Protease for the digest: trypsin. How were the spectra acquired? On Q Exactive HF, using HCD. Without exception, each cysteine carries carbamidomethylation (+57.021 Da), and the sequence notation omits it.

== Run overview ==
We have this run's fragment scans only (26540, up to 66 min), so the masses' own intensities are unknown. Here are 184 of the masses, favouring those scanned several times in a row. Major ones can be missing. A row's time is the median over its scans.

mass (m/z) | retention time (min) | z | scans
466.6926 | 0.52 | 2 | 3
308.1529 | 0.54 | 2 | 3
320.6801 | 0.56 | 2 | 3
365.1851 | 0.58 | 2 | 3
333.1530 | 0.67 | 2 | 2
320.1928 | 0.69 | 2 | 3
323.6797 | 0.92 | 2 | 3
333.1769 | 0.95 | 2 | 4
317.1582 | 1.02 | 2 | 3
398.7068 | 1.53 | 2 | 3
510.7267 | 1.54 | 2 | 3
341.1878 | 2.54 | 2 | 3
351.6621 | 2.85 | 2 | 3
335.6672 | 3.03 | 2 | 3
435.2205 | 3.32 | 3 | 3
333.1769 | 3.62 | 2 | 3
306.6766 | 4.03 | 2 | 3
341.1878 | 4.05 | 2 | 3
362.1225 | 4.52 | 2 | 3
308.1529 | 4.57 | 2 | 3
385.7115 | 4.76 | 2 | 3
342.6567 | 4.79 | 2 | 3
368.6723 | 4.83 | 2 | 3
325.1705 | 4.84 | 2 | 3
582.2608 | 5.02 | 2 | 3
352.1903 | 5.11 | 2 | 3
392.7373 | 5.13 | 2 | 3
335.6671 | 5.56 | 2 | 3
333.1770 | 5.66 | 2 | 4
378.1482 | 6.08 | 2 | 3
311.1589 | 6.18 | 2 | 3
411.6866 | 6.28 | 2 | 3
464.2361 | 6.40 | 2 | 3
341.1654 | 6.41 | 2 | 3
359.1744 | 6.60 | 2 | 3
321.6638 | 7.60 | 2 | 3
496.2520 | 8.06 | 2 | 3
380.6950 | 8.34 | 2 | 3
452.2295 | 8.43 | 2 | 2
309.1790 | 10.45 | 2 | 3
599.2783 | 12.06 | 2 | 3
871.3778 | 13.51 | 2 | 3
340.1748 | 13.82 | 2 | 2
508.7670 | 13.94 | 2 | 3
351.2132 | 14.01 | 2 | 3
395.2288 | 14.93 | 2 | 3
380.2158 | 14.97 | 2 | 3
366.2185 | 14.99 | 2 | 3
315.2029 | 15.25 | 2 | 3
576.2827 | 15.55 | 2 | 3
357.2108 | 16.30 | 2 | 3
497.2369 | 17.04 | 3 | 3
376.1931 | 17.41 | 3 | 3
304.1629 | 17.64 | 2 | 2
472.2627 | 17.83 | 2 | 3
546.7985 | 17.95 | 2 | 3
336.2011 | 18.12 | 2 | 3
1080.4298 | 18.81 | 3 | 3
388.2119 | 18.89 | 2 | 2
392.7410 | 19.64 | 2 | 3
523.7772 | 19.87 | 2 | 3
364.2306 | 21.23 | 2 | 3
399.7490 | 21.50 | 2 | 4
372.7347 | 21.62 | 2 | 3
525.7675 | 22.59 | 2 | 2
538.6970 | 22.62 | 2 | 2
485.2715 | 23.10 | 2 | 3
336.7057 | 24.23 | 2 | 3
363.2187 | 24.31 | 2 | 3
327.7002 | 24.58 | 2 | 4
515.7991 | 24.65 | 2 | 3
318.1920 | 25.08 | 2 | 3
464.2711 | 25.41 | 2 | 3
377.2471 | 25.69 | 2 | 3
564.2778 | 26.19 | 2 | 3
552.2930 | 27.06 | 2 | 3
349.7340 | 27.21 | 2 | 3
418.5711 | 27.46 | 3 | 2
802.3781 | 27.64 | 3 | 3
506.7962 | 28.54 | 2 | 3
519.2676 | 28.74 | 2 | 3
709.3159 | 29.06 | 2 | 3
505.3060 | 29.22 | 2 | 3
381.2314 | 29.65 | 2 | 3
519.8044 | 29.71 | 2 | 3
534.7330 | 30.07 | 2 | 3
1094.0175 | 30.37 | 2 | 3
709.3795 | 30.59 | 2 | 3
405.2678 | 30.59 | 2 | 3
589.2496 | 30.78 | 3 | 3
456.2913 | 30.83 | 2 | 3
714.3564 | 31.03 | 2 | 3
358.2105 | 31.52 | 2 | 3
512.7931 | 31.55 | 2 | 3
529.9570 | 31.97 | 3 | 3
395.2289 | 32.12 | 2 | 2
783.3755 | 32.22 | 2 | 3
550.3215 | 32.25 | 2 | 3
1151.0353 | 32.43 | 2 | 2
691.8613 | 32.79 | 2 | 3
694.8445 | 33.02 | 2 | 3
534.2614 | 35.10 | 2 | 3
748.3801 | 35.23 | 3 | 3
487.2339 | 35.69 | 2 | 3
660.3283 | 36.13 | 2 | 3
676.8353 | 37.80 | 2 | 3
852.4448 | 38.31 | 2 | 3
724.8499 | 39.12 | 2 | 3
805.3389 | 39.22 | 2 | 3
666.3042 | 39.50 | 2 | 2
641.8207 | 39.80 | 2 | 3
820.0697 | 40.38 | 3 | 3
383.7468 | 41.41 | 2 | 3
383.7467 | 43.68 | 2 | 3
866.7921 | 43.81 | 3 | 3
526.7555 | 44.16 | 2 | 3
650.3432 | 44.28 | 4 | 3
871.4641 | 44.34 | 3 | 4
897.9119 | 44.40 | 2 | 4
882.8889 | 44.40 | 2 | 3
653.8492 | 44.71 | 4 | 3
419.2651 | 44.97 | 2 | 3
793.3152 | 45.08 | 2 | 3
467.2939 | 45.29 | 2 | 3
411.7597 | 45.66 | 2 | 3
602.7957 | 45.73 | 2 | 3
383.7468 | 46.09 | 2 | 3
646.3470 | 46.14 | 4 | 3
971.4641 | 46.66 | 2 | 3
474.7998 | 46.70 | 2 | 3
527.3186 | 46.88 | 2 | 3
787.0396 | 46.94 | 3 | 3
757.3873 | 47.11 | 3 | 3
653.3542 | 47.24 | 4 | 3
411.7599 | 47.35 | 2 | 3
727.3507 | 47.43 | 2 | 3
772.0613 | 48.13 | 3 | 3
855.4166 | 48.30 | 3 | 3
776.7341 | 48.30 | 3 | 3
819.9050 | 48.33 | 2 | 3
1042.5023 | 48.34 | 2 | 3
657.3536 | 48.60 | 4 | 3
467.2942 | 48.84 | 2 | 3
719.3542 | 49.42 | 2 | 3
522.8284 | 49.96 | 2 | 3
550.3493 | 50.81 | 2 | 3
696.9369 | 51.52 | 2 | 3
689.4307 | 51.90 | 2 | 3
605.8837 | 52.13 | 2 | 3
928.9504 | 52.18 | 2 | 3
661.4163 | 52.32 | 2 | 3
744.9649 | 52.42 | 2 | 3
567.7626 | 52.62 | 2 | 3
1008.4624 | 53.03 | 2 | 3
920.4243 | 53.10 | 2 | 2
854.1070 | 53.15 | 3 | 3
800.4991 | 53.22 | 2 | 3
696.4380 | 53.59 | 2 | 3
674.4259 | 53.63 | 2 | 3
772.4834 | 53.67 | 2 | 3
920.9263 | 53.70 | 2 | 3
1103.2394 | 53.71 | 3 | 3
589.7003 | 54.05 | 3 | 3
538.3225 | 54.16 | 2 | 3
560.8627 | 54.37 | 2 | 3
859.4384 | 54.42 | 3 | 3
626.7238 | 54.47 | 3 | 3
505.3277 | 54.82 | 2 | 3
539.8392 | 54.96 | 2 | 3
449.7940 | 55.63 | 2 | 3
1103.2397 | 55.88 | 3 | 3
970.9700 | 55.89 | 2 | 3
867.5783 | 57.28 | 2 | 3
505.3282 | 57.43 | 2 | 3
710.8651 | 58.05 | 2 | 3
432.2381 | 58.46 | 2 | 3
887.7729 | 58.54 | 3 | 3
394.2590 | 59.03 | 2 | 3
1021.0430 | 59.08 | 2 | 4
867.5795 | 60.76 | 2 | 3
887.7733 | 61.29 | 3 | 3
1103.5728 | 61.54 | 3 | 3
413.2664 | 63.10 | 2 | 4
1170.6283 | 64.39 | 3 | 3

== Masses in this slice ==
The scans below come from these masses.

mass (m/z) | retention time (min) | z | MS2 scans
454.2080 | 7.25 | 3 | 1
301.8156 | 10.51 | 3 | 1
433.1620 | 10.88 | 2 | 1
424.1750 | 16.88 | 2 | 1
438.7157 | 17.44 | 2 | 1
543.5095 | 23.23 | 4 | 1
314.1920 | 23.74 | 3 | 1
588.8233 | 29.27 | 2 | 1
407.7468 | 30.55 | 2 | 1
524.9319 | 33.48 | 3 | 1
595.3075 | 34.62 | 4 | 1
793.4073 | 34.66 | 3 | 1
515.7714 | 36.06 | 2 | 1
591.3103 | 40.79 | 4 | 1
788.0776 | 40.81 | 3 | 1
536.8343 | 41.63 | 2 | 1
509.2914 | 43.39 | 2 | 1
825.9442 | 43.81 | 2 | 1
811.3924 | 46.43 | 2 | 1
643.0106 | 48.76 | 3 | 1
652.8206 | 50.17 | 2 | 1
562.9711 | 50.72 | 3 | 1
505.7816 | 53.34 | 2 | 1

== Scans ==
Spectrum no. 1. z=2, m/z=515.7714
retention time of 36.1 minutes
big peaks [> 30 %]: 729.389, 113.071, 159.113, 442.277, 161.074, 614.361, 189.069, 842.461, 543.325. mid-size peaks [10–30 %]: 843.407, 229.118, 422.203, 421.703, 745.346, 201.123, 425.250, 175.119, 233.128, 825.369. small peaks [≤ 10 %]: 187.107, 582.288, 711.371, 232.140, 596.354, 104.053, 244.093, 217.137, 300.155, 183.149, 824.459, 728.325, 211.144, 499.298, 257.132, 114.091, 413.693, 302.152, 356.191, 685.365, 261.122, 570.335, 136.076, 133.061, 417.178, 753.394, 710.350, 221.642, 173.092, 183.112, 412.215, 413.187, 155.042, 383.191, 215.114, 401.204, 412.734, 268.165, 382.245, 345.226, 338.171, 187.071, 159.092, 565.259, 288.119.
Peptide: GMLDATPLGR, very high, 99%
What each peak is:
729.389 y7
442.277 y4
161.074 a2
614.361 y6
189.069 b2
543.325 y5
229.118 internal-LD
201.123 internal-LD-CO
425.250 y4-NH3
175.119 y1
711.371 y7-H2O
232.140 y2
596.354 y6-H2O
104.053 imm(M)
300.155 internal-LDA
183.149 internal-PL-CO
824.459 y8-H2O
211.144 internal-PL
302.152 b3
356.191 y7-H2O++
417.178 b4
173.092 internal-AT
215.114 y2-NH3
401.204 internal-LDAT
412.734 y8-H2O++
268.165 internal-PLG
345.226 y3
187.071 internal-DA
288.119 internal-DAT

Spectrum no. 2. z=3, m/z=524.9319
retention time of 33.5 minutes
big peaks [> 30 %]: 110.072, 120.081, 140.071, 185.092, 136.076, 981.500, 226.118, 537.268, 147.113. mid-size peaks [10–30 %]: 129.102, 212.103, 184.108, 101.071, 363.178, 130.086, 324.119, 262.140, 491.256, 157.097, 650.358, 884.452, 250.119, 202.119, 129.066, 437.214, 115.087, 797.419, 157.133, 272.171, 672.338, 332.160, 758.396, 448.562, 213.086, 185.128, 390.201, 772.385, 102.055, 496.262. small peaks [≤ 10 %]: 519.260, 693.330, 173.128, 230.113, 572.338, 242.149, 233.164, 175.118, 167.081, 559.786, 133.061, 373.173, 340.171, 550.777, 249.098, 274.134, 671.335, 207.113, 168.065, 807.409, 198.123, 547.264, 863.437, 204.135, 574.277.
Peptide: QTPQHPSFLFQDK, very high, 99%
What each peak is:
110.072 imm(H)
120.081 imm(F)
185.092 internal-PS
981.500 y8
226.118 internal-PQ
537.268 y4
147.113 y1
129.102 y1-H2O
212.103 b2-H2O
101.071 a1
363.178 internal-PQH
130.086 y1-NH3
262.140 y2
491.256 y8++
157.097 internal-PS-CO
650.358 y5
884.452 y7
202.119 a2
437.214 b4-H2O
797.419 y6
672.338 y11++
332.160 internal-PSF
448.562 y11+++
213.086 b2-NH3
390.201 y3
519.260 precursor-NH3+++
230.113 b2
167.081 internal-PS-H2O
559.786 y9++
373.173 y3-NH3
550.777 y9-H2O++
198.123 internal-PQ-CO
547.264 internal-PQHPS
574.277 b5-H2O

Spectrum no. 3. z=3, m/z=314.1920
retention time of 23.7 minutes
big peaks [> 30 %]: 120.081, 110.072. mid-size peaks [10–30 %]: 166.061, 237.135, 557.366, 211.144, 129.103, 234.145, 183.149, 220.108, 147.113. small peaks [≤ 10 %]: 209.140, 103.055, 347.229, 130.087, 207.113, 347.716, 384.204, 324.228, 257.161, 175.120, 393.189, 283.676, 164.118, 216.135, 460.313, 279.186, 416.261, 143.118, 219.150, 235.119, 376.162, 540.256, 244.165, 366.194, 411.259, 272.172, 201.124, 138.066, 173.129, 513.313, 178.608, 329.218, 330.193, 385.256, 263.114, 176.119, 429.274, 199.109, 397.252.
Peptide: FVHPLLSK, very high, 99%
What each peak is:
120.081 imm(F)
110.072 imm(H)
237.135 internal-VH
557.366 y5
211.144 internal-PL
129.103 y1-H2O
234.145 y2
183.149 internal-PL-CO
147.113 y1
209.140 internal-VH-CO
347.229 y3
130.087 y1-NH3
347.716 y6++
384.204 b3
324.228 internal-PLL
216.135 y2-H2O
460.313 y4
279.186 y5++
219.150 a2
235.119 internal-HP
366.194 b3-H2O
411.259 internal-PLLS
201.124 internal-LS
173.129 internal-LS-CO
329.218 y3-H2O
397.252 y7++

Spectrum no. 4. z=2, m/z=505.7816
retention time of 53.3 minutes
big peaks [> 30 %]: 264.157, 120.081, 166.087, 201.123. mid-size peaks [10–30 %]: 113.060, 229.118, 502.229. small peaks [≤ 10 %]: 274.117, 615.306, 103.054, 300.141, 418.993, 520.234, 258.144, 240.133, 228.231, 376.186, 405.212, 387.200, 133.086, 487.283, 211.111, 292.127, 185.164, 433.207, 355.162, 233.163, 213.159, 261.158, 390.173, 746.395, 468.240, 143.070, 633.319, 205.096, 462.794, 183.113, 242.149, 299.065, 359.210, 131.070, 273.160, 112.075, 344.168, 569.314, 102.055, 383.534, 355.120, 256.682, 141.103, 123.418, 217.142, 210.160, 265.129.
Peptide: DLFGSILVF, very high, 99%
What each peak is:
120.081 imm(F)
166.087 y1
201.123 a2
229.118 b2
502.229 b5-H2O
274.117 internal-FGS-H2O
615.306 b6-H2O
520.234 b5
258.144 internal-GSI
240.133 internal-GSI-H2O
376.186 b3
405.212 a4
211.111 b2-H2O
292.127 internal-FGS
185.164 internal-LV-CO
433.207 b4
233.163 internal-LF-CO
213.159 internal-LV
261.158 internal-LF
746.395 b7
633.319 b6
205.096 internal-FG

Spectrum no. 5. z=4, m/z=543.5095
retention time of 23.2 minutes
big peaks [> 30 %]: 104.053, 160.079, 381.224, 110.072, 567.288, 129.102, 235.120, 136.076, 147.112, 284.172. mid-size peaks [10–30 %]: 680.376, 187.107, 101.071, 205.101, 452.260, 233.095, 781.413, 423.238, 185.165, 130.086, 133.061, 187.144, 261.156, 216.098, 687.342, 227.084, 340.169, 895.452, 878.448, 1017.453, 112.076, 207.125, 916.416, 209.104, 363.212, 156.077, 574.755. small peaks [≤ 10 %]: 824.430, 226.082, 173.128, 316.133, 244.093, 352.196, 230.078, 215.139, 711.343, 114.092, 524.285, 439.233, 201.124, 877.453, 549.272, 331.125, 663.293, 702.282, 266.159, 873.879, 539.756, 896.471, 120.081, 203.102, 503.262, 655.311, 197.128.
Peptide: MTTIHAYTNDQNTLDAPHK, very high, 99%
What each peak is:
104.053 imm(M)
381.224 y3
110.072 imm(H)
567.288 y5
129.102 y1-H2O
235.120 internal-PH
136.076 imm(Y)
147.112 y1
284.172 y2
680.376 y6
101.071 imm(Q)
205.101 a2
452.260 y4
233.095 b2
781.413 y7
130.086 y1-NH3
187.144 internal-TI-CO
216.098 internal-TN
207.125 internal-PH-CO
209.104 internal-HA
363.212 y3-H2O
574.755 b10++
316.133 b3-H2O
244.093 internal-DQ
352.196 internal-TIH
230.078 internal-ND
215.139 internal-TI
439.233 y8-H2O++
877.453 y8-H2O
549.272 y5-H2O
331.125 internal-TND
266.159 y2-H2O
203.102 internal-TT
503.262 y9-H2O++
197.128 internal-TI-H2O

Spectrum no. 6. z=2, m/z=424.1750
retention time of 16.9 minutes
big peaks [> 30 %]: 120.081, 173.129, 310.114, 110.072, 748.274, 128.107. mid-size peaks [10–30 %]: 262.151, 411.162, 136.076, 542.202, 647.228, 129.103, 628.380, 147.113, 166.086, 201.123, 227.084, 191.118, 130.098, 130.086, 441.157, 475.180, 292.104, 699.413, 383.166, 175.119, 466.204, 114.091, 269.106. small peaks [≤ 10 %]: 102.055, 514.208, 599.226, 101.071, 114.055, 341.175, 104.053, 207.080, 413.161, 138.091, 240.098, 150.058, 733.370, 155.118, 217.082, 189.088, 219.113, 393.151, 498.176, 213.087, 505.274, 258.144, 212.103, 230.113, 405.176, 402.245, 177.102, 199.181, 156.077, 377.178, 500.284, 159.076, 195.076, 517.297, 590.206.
Peptide: VTGDHMGM, very high, 99%
What each peak is:
173.129 a2
310.114 internal-GDH
110.072 imm(H)
748.274 y7
411.162 internal-TGDH
647.228 y6
201.123 b2
441.157 internal-GDHM
475.180 y4
104.053 imm(M)
207.080 y2
150.058 y1
258.144 b3
590.206 y5

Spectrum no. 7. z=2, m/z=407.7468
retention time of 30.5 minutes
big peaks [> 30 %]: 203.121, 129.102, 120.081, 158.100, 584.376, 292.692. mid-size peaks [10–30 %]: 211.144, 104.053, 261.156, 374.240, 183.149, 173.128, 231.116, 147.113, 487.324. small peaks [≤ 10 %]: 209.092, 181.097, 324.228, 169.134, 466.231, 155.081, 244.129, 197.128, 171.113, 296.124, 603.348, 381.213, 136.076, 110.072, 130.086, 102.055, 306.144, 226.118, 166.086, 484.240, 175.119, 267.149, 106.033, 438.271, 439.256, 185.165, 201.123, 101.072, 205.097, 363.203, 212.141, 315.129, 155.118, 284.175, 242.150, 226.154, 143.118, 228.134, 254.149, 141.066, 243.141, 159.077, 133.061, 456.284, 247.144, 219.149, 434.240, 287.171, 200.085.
Peptide: MVPLLNK, high, 90%
What each peak is:
203.121 a2
129.102 y1-H2O
584.376 y5
292.692 y5++
211.144 internal-PL
104.053 imm(M)
261.156 y2
374.240 y3
183.149 internal-PL-CO
231.116 b2
147.113 y1
487.324 y4
324.228 internal-PLL
169.134 internal-VP-CO
244.129 y2-NH3
197.128 internal-VP
130.086 y1-NH3
438.271 internal-PLLN
228.134 internal-LN

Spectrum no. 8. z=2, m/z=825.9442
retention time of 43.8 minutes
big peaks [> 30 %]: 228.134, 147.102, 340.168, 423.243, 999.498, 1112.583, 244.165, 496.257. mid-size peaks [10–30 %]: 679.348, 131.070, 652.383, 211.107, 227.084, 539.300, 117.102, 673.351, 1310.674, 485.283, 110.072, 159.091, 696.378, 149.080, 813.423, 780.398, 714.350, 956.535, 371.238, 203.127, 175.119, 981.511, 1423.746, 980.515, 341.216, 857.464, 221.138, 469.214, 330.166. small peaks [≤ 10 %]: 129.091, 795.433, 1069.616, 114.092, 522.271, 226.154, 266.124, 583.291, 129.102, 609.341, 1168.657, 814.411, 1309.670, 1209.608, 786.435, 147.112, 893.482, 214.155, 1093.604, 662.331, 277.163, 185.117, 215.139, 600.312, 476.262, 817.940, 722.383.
Peptide: INLTNSTLNYKNQK, moderate, 70%
What each peak is:
228.134 b2
496.257 y8-NH3++
211.107 b2-NH3
1310.674 y11
1423.746 y12
341.216 b3
857.464 b8
129.102 y1-H2O
1209.608 y10
147.112 y1

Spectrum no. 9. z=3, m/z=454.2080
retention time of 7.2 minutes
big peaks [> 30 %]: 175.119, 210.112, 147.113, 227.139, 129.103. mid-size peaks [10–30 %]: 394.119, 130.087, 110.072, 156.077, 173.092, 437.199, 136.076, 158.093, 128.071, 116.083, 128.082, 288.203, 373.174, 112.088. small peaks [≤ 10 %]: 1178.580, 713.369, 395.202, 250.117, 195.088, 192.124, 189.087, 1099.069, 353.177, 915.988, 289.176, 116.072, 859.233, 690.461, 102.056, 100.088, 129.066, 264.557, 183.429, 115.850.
Peptide: unidentified

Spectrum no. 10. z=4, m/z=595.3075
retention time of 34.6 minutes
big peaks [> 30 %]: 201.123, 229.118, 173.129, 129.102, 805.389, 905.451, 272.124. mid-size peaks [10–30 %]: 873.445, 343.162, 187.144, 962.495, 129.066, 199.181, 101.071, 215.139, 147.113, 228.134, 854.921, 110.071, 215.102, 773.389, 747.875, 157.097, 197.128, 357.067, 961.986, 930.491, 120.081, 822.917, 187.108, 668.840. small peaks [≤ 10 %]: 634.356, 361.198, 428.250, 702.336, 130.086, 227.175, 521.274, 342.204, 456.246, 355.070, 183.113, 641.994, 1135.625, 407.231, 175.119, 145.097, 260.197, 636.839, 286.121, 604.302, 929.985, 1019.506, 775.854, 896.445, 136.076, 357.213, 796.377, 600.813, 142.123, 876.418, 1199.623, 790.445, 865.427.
Peptide: AGVDIITVDSAHGHSQGVINM[Oxidation]IK, very high, 99%
What each peak is:
129.102 y1-H2O
805.389 y15++
905.451 y17++
272.124 internal-GVD
873.445 y17-CH4SO++
343.162 b4
962.495 y18++ M+1
129.066 b2
101.071 a2
147.113 y1
228.134 b3
854.921 y16++
110.071 imm(H)
773.389 y15-CH4SO++
747.875 y14++
961.986 y18++
930.491 y18-CH4SO++ M+1
668.840 y12++
634.356 y5
428.250 a5
130.086 y1-NH3
521.274 y4
342.204 internal-DII
456.246 b5
1135.625 y11-CH4SO
407.231 y3
260.197 y2
636.839 y12-CH4SO++
929.985 y18-CH4SO++
896.445 y17-H2O++
796.377 y15-H2O++
1199.623 y11
790.445 y7

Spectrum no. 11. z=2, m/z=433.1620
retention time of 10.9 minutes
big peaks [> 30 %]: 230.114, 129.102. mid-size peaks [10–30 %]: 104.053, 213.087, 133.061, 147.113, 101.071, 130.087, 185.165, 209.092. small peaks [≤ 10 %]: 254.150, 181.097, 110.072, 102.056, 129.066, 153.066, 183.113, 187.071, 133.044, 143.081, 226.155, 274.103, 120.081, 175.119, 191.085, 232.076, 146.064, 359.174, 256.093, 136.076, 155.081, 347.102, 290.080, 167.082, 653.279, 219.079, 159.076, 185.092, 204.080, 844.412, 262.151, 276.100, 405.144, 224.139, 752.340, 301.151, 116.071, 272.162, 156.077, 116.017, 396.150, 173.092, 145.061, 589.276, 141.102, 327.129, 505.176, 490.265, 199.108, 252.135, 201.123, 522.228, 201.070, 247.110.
Peptide: MSGECAPN, very high, 99%
What each peak is:
230.114 y2
104.053 imm(M)
213.087 y2-NH3
133.061 y1
102.056 imm(E)
133.044 imm(C(cam))
274.103 internal-SGE
191.085 a2
256.093 internal-SGE-H2O
347.102 internal-GEC
219.079 b2
276.100 b3
405.144 b4
301.151 y3
201.070 b2-H2O

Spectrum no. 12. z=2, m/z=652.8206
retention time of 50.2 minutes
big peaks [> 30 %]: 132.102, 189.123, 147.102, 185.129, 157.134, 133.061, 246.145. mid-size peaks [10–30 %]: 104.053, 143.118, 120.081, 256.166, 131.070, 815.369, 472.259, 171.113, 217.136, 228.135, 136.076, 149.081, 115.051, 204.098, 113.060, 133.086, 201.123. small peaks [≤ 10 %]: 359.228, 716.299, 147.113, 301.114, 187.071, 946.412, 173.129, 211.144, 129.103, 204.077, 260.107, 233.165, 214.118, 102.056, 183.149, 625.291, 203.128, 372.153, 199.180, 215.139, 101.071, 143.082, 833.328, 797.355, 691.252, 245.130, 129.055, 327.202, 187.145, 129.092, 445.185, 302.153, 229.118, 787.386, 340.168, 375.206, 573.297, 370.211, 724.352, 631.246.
Peptide: ALAAGGDCVMLGGL, very high, 99%
What each peak is:
132.102 y1
189.123 y2
185.129 b2
157.134 a2
246.145 y3
104.053 imm(M)
256.166 b3
815.369 b9
171.113 y2-H2O
217.136 internal-ML-CO
228.135 y3-H2O
115.051 internal-GG
359.228 y4
716.299 b8
301.114 internal-AGGD
946.412 b10
260.107 internal-CV
143.082 internal-AA
797.355 b9-H2O
245.130 internal-ML
327.202 b4
302.153 internal-MLG

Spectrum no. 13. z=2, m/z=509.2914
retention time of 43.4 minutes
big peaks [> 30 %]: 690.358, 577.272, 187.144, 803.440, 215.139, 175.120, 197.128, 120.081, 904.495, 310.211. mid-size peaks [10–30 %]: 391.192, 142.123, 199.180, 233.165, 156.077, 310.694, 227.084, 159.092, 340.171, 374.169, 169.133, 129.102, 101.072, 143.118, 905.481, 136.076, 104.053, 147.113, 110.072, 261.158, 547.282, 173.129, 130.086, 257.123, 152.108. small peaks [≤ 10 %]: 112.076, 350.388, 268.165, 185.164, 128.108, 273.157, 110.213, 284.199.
Peptide: LTILWSER, very high, 99%
What each peak is:
690.358 y5
577.272 y4
187.144 a2
803.440 y6
215.139 b2
175.120 y1
197.128 b2-H2O
904.495 y7
310.211 b3-H2O
391.192 y3
159.092 imm(W)
374.169 y3-NH3

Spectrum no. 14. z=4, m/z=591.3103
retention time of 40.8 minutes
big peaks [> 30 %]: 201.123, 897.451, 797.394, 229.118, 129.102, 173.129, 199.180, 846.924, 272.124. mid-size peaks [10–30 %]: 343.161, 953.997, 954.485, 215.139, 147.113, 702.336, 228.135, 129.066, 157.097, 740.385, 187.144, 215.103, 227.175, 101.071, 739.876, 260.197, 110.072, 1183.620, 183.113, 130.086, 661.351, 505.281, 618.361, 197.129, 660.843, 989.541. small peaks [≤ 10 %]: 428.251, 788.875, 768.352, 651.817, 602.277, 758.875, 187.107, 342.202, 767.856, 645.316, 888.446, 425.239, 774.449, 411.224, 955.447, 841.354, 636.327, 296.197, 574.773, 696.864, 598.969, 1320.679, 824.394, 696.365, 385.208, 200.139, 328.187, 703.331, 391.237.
Against scan 10, the neutral mass is about 15.99 Da lighter. The peaks in common include scan 10's b2, b3, b4, y1 and y2. Moved by the same mass: scan 10's y3 to 391.237, y4 to 505.281, y5 to 618.361, y7 to 774.449, y11 to 1183.620.
Peptide: AGVDIITVDSAHGHSQGVINMIK, very high, 99%
What each peak is:
201.123 internal-TV
897.451 y17++
797.394 y15++
229.118 internal-DI
129.102 y1-H2O
173.129 internal-TV-CO
199.180 internal-II-CO
846.924 y16++
272.124 internal-GVD
343.161 b4
953.997 y18++
215.139 internal-IT
147.113 y1
228.135 b3
129.066 b2
157.097 internal-GV
740.385 y14++ M+1
187.144 internal-IT-CO
215.103 internal-VD
227.175 internal-II
101.071 a2
739.876 y14++
260.197 y2
110.072 imm(H)
1183.620 y11
183.113 internal-TV-H2O
130.086 y1-NH3
661.351 y12++ M+1
505.281 y4
618.361 y5
197.129 internal-IT-H2O
660.843 y12++
989.541 y9
788.875 y15-NH3++
187.107 internal-VD-CO
342.202 internal-DII
888.446 y17-H2O++
774.449 y7
636.327 y18+++
696.864 y13++ M+1
1320.679 y12
696.365 y13++
385.208 internal-GVDI
200.139 a3
328.187 internal-VDI
391.237 y3

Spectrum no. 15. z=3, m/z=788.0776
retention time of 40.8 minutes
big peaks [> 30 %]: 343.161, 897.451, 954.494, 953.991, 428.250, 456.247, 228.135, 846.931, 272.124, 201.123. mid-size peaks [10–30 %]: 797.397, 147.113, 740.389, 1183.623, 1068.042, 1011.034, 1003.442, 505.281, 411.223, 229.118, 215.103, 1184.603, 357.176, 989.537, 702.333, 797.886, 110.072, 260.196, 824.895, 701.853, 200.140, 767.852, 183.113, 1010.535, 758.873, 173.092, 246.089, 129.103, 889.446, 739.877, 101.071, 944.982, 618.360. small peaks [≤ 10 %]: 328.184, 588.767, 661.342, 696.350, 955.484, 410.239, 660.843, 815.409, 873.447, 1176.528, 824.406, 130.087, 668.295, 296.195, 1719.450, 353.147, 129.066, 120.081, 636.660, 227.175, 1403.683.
Same neutral mass as scan 14, at another charge and at about the same time. Shared peaks include scan 14's y9, y11, y12++, y14++, y15++, y16++, y17++ and y18++.
Peptide: AGVDIITVDSAHGHSQGVINMIK, very high, 99%
What each peak is:
343.161 b4
897.451 y17++
954.494 y18++ M+1
953.991 y18++
428.250 a5
456.247 b5
228.135 b3
846.931 y16++
272.124 internal-GVD
201.123 internal-TV
797.397 y15++
147.113 y1
1183.623 y11
1068.042 y20++
1011.034 y19++ M+1
505.281 y4
229.118 internal-DI
215.103 internal-VD
989.537 y9
110.072 imm(H)
260.196 y2
200.140 a3
183.113 internal-TV-H2O
1010.535 y19++
246.089 internal-NM
129.103 y1-H2O
739.877 y14++
101.071 a2
944.982 y18-H2O++
618.360 y5
328.184 internal-VDI
661.342 y12++ M+1
660.843 y12++
130.087 y1-NH3
129.066 b2
227.175 internal-II

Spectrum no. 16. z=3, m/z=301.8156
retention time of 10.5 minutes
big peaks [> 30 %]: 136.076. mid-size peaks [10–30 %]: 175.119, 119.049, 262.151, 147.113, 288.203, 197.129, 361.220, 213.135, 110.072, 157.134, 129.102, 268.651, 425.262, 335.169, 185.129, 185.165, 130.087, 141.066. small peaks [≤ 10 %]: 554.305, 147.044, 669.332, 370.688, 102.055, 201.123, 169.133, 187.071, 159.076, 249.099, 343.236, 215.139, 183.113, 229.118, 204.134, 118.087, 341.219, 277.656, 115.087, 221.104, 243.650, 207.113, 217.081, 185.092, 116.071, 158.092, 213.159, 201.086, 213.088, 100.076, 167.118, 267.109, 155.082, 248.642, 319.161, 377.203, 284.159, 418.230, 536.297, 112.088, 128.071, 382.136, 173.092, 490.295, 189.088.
Peptide: YADEHIR, very high, 99%
What each peak is:
136.076 imm(Y)
175.119 y1
288.203 y2
213.135 y3++
110.072 imm(H)
268.651 y4-H2O++
425.262 y3
335.169 y5++
554.305 y4
669.332 y5
370.688 y6++
102.055 imm(E)
187.071 internal-AD
159.076 internal-AD-CO
249.099 internal-EH-H2O
277.656 y4++
207.113 a2
158.092 y1-NH3
267.109 internal-EH
536.297 y4-H2O
112.088 imm(R-NH3)
382.136 internal-DEH

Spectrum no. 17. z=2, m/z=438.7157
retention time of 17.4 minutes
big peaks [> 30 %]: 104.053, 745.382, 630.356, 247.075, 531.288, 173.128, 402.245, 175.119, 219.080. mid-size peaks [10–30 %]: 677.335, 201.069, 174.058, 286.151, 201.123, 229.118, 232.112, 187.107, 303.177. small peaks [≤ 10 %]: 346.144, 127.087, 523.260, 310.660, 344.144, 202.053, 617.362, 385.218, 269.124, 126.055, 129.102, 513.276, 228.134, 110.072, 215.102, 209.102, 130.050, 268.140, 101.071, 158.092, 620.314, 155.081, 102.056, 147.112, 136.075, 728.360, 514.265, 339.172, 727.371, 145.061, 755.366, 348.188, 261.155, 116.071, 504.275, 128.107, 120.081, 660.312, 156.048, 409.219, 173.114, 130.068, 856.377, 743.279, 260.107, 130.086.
Peptide: MDVEVQR, very high, 99%
What each peak is:
104.053 imm(M)
745.382 y6
630.356 y5
247.075 b2
531.288 y4
402.245 y3
175.119 y1
219.080 a2
286.151 y2-NH3
201.123 internal-VE-CO
229.118 internal-VE
187.107 internal-DV-CO
303.177 y2
346.144 b3
344.144 internal-DVE
385.218 y3-NH3
513.276 y4-H2O
228.134 internal-VQ
215.102 internal-DV
101.071 imm(Q)
158.092 y1-NH3
102.056 imm(E)
728.360 y6-NH3
514.265 y4-NH3
727.371 y6-H2O

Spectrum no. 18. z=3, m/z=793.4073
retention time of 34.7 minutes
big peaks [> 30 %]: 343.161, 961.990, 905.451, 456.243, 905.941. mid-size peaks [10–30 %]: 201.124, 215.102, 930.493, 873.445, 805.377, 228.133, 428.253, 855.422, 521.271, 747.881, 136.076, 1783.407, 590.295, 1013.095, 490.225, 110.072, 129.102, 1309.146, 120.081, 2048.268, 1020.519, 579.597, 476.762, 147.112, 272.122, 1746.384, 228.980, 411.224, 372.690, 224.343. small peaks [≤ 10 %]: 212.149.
Same neutral mass as scan 10, at another charge and at about the same time. Recurring here: that scan's b4, b5, y1, y4, y14++, y15++, y17++ and y18++.
Peptide: AGVDIITVDSAHGHSQGVINM[Oxidation]IK, high, 90%
What each peak is:
343.161 b4
961.990 y18++
905.451 y17++
456.243 b5
201.124 internal-TV
215.102 internal-VD
873.445 y17-CH4SO++
805.377 y15++
228.133 b3
521.271 y4
747.881 y14++
590.295 b12++
110.072 imm(H)
129.102 y1-H2O
147.112 y1
272.122 internal-GVD

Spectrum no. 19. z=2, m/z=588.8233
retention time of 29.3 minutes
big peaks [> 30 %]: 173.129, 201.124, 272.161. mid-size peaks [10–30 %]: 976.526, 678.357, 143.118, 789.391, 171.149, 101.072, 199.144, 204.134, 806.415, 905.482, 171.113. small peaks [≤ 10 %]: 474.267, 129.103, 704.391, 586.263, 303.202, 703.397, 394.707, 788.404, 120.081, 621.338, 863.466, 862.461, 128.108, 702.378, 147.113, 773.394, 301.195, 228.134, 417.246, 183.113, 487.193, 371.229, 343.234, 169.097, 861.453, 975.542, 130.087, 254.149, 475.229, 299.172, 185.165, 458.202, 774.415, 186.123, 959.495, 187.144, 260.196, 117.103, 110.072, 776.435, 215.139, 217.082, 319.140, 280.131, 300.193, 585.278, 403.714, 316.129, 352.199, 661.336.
Peptide: TVAVQGFGNVGK, very high, 99%
What each peak is:
173.129 a2
201.124 b2
272.161 b3
976.526 y10
678.357 y7
143.118 internal-VA-CO
789.391 y8-NH3
101.072 imm(Q)
204.134 y2
806.415 y8
905.482 y9
171.113 internal-VA
474.267 y5
129.103 y1-H2O
303.202 y3
120.081 imm(F)
621.338 y6
147.113 y1
228.134 internal-VQ
417.246 y4
183.113 b2-H2O
371.229 b4
343.234 a4
130.087 y1-NH3
254.149 b3-H2O
299.172 internal-AVQ
186.123 y2-H2O
959.495 y10-NH3
319.140 internal-FGN
403.714 y8++
661.336 y7-NH3

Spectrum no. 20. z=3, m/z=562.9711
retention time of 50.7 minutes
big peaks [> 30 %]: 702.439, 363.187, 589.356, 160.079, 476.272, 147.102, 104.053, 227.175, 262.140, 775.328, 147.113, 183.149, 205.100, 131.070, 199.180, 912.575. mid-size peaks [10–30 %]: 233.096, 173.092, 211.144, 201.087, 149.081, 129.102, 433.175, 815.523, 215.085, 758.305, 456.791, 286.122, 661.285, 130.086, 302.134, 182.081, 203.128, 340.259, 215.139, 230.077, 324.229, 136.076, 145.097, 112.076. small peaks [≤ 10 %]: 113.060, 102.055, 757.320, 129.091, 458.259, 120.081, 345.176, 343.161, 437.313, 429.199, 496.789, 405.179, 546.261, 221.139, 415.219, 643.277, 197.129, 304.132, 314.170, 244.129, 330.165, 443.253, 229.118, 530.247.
Peptide: MTAELDNPLILLTDK, very high, 99%
What each peak is:
702.439 y6
363.187 y3
589.356 y5
476.272 y4
104.053 imm(M)
227.175 internal-LI
262.140 y2
775.328 b7
147.113 y1
183.149 internal-PL-CO
205.100 a2
199.180 internal-LI-CO
912.575 y8
233.096 b2
173.092 y3-H2O++
211.144 internal-PL
201.087 internal-AE
129.102 y1-H2O
433.175 b4
815.523 y7
215.085 b2-H2O
758.305 b7-NH3
456.791 y8++
286.122 b3-H2O
661.285 b6
130.086 y1-NH3
302.134 internal-TAE
340.259 internal-LIL
215.139 internal-LT
230.077 internal-DN
324.229 internal-PLI
102.055 imm(E)
757.320 b7-H2O
458.259 y4-H2O
345.176 y3-H2O
343.161 internal-LDN
437.313 internal-PLIL
429.199 internal-AELD
405.179 a4
546.261 b5
415.219 internal-TAEL
643.277 b6-H2O
197.129 internal-LT-H2O
304.132 b3
314.170 internal-AEL
244.129 y2-H2O
330.165 internal-LTD
443.253 internal-LLTD
229.118 internal-LD

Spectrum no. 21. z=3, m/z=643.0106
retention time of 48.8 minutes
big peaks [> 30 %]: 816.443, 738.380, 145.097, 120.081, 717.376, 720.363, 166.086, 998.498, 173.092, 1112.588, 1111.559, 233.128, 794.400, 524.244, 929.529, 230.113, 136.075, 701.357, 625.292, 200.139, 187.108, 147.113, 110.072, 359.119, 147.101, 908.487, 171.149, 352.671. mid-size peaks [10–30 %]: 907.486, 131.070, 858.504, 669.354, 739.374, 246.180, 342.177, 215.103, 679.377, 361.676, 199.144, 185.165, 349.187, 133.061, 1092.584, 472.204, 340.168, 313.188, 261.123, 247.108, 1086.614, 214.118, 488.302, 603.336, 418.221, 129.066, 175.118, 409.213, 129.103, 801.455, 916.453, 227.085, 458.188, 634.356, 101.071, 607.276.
Peptide: GTDHITLPYIVNDELVK, very high, 99%
What each peak is:
816.443 y7
738.380 b7
717.376 y6
720.363 b13++
998.498 b9
1111.559 b10
524.244 b5
929.529 y8
136.075 imm(Y)
625.292 b6
147.113 y1
110.072 imm(H)
359.119 internal-NDE
246.180 y2
1092.584 y9
472.204 internal-NDEL
488.302 y4
603.336 y5
418.221 b8++
409.213 b8-H2O++
129.103 y1-H2O
458.188 internal-VNDE
607.276 b6-H2O

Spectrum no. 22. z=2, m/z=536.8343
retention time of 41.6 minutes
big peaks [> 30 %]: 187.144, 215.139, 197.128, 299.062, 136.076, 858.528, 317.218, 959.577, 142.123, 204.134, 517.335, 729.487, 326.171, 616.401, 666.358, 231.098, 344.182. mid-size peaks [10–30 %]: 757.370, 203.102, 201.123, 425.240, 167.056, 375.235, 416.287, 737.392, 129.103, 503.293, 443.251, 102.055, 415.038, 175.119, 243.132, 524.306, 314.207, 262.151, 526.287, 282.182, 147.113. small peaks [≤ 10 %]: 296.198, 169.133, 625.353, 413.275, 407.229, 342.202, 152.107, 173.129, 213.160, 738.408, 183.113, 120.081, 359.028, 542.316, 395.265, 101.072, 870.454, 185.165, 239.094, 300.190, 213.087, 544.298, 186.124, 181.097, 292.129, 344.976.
Peptide: ITELVTVLGK, very high, 99%
What each peak is:
187.144 a2
215.139 b2
197.128 b2-H2O
858.528 y8
317.218 y3
959.577 y9
204.134 y2
517.335 y5
729.487 y7
326.171 b3-H2O
616.401 y6
231.098 internal-TE
344.182 b3
203.102 internal-TE-CO
201.123 internal-VT
416.287 y4
129.103 y1-H2O
443.251 internal-TELV
102.055 imm(E)
243.132 internal-EL
314.207 internal-LVT
147.113 y1
296.198 internal-LVT-H2O
413.275 internal-LVTV
342.202 internal-ELV
173.129 internal-VT-CO
213.160 internal-LV
183.113 internal-VT-H2O
185.165 internal-LV-CO
300.190 y3-NH3
213.087 internal-TE-H2O
186.124 y2-H2O

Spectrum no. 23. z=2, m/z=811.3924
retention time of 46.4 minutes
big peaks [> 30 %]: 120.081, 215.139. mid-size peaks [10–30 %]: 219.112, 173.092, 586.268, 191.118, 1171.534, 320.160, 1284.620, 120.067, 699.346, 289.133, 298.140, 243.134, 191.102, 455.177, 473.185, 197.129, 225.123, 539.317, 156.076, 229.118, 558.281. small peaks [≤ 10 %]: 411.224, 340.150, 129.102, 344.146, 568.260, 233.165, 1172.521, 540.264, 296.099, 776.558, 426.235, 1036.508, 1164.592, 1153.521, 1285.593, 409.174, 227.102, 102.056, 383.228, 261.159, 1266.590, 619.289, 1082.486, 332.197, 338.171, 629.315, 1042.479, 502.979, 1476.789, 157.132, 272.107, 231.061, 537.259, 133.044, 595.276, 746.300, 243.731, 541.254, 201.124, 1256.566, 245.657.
Peptide: ELDDICKPEAIFAT, very high, 99%
What each peak is:
120.081 imm(F)
215.139 a2
219.112 internal-FA
173.092 y2-H2O
586.268 b5
191.118 internal-FA-CO
1171.534 b10
320.160 y3-H2O
1284.620 b11
120.067 y1
289.133 internal-CK
298.140 internal-PEA
243.134 b2
191.102 y2
455.177 b4-H2O
473.185 b4
225.123 b2-H2O
229.118 internal-LD
411.224 internal-PEAI
340.150 b3-H2O
344.146 internal-LDD
568.260 b5-H2O
233.165 internal-IF-CO
426.235 internal-KPEA
1036.508 y9
1153.521 b10-H2O
227.102 internal-PE
102.056 a1
261.159 internal-IF
1266.590 b11-H2O
1082.486 b9-H2O
332.197 internal-AIF
338.171 y3
231.061 internal-DD
133.044 imm(C(cam))
746.300 b6
201.124 internal-LD-CO

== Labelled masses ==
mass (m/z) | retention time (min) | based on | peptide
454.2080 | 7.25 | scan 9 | unknown
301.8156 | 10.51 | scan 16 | YADEHIR
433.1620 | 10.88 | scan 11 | MSGECAPN
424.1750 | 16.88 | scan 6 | VTGDHMGM
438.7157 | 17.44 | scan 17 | MDVEVQR
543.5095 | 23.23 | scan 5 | MTTIHAYTNDQNTLDAPHK
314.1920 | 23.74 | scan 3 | FVHPLLSK
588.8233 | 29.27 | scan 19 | TVAVQGFGNVGK
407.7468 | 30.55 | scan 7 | MVPLLNK
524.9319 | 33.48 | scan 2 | QTPQHPSFLFQDK
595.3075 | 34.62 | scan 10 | AGVDIITVDSAHGHSQGVINM[Oxidation]IK
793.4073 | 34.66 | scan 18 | AGVDIITVDSAHGHSQGVINM[Oxidation]IK
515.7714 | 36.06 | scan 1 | GMLDATPLGR
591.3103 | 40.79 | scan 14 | AGVDIITVDSAHGHSQGVINMIK
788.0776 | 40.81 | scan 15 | AGVDIITVDSAHGHSQGVINMIK
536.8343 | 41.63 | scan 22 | ITELVTVLGK
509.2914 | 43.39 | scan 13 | LTILWSER
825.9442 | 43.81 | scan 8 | INLTNSTLNYKNQK (uncertain)
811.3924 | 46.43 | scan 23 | ELDDICKPEAIFAT
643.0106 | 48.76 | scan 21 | GTDHITLPYIVNDELVK
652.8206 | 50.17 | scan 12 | ALAAGGDCVMLGGL
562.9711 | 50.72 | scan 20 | MTAELDNPLILLTDK
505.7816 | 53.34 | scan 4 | DLFGSILVF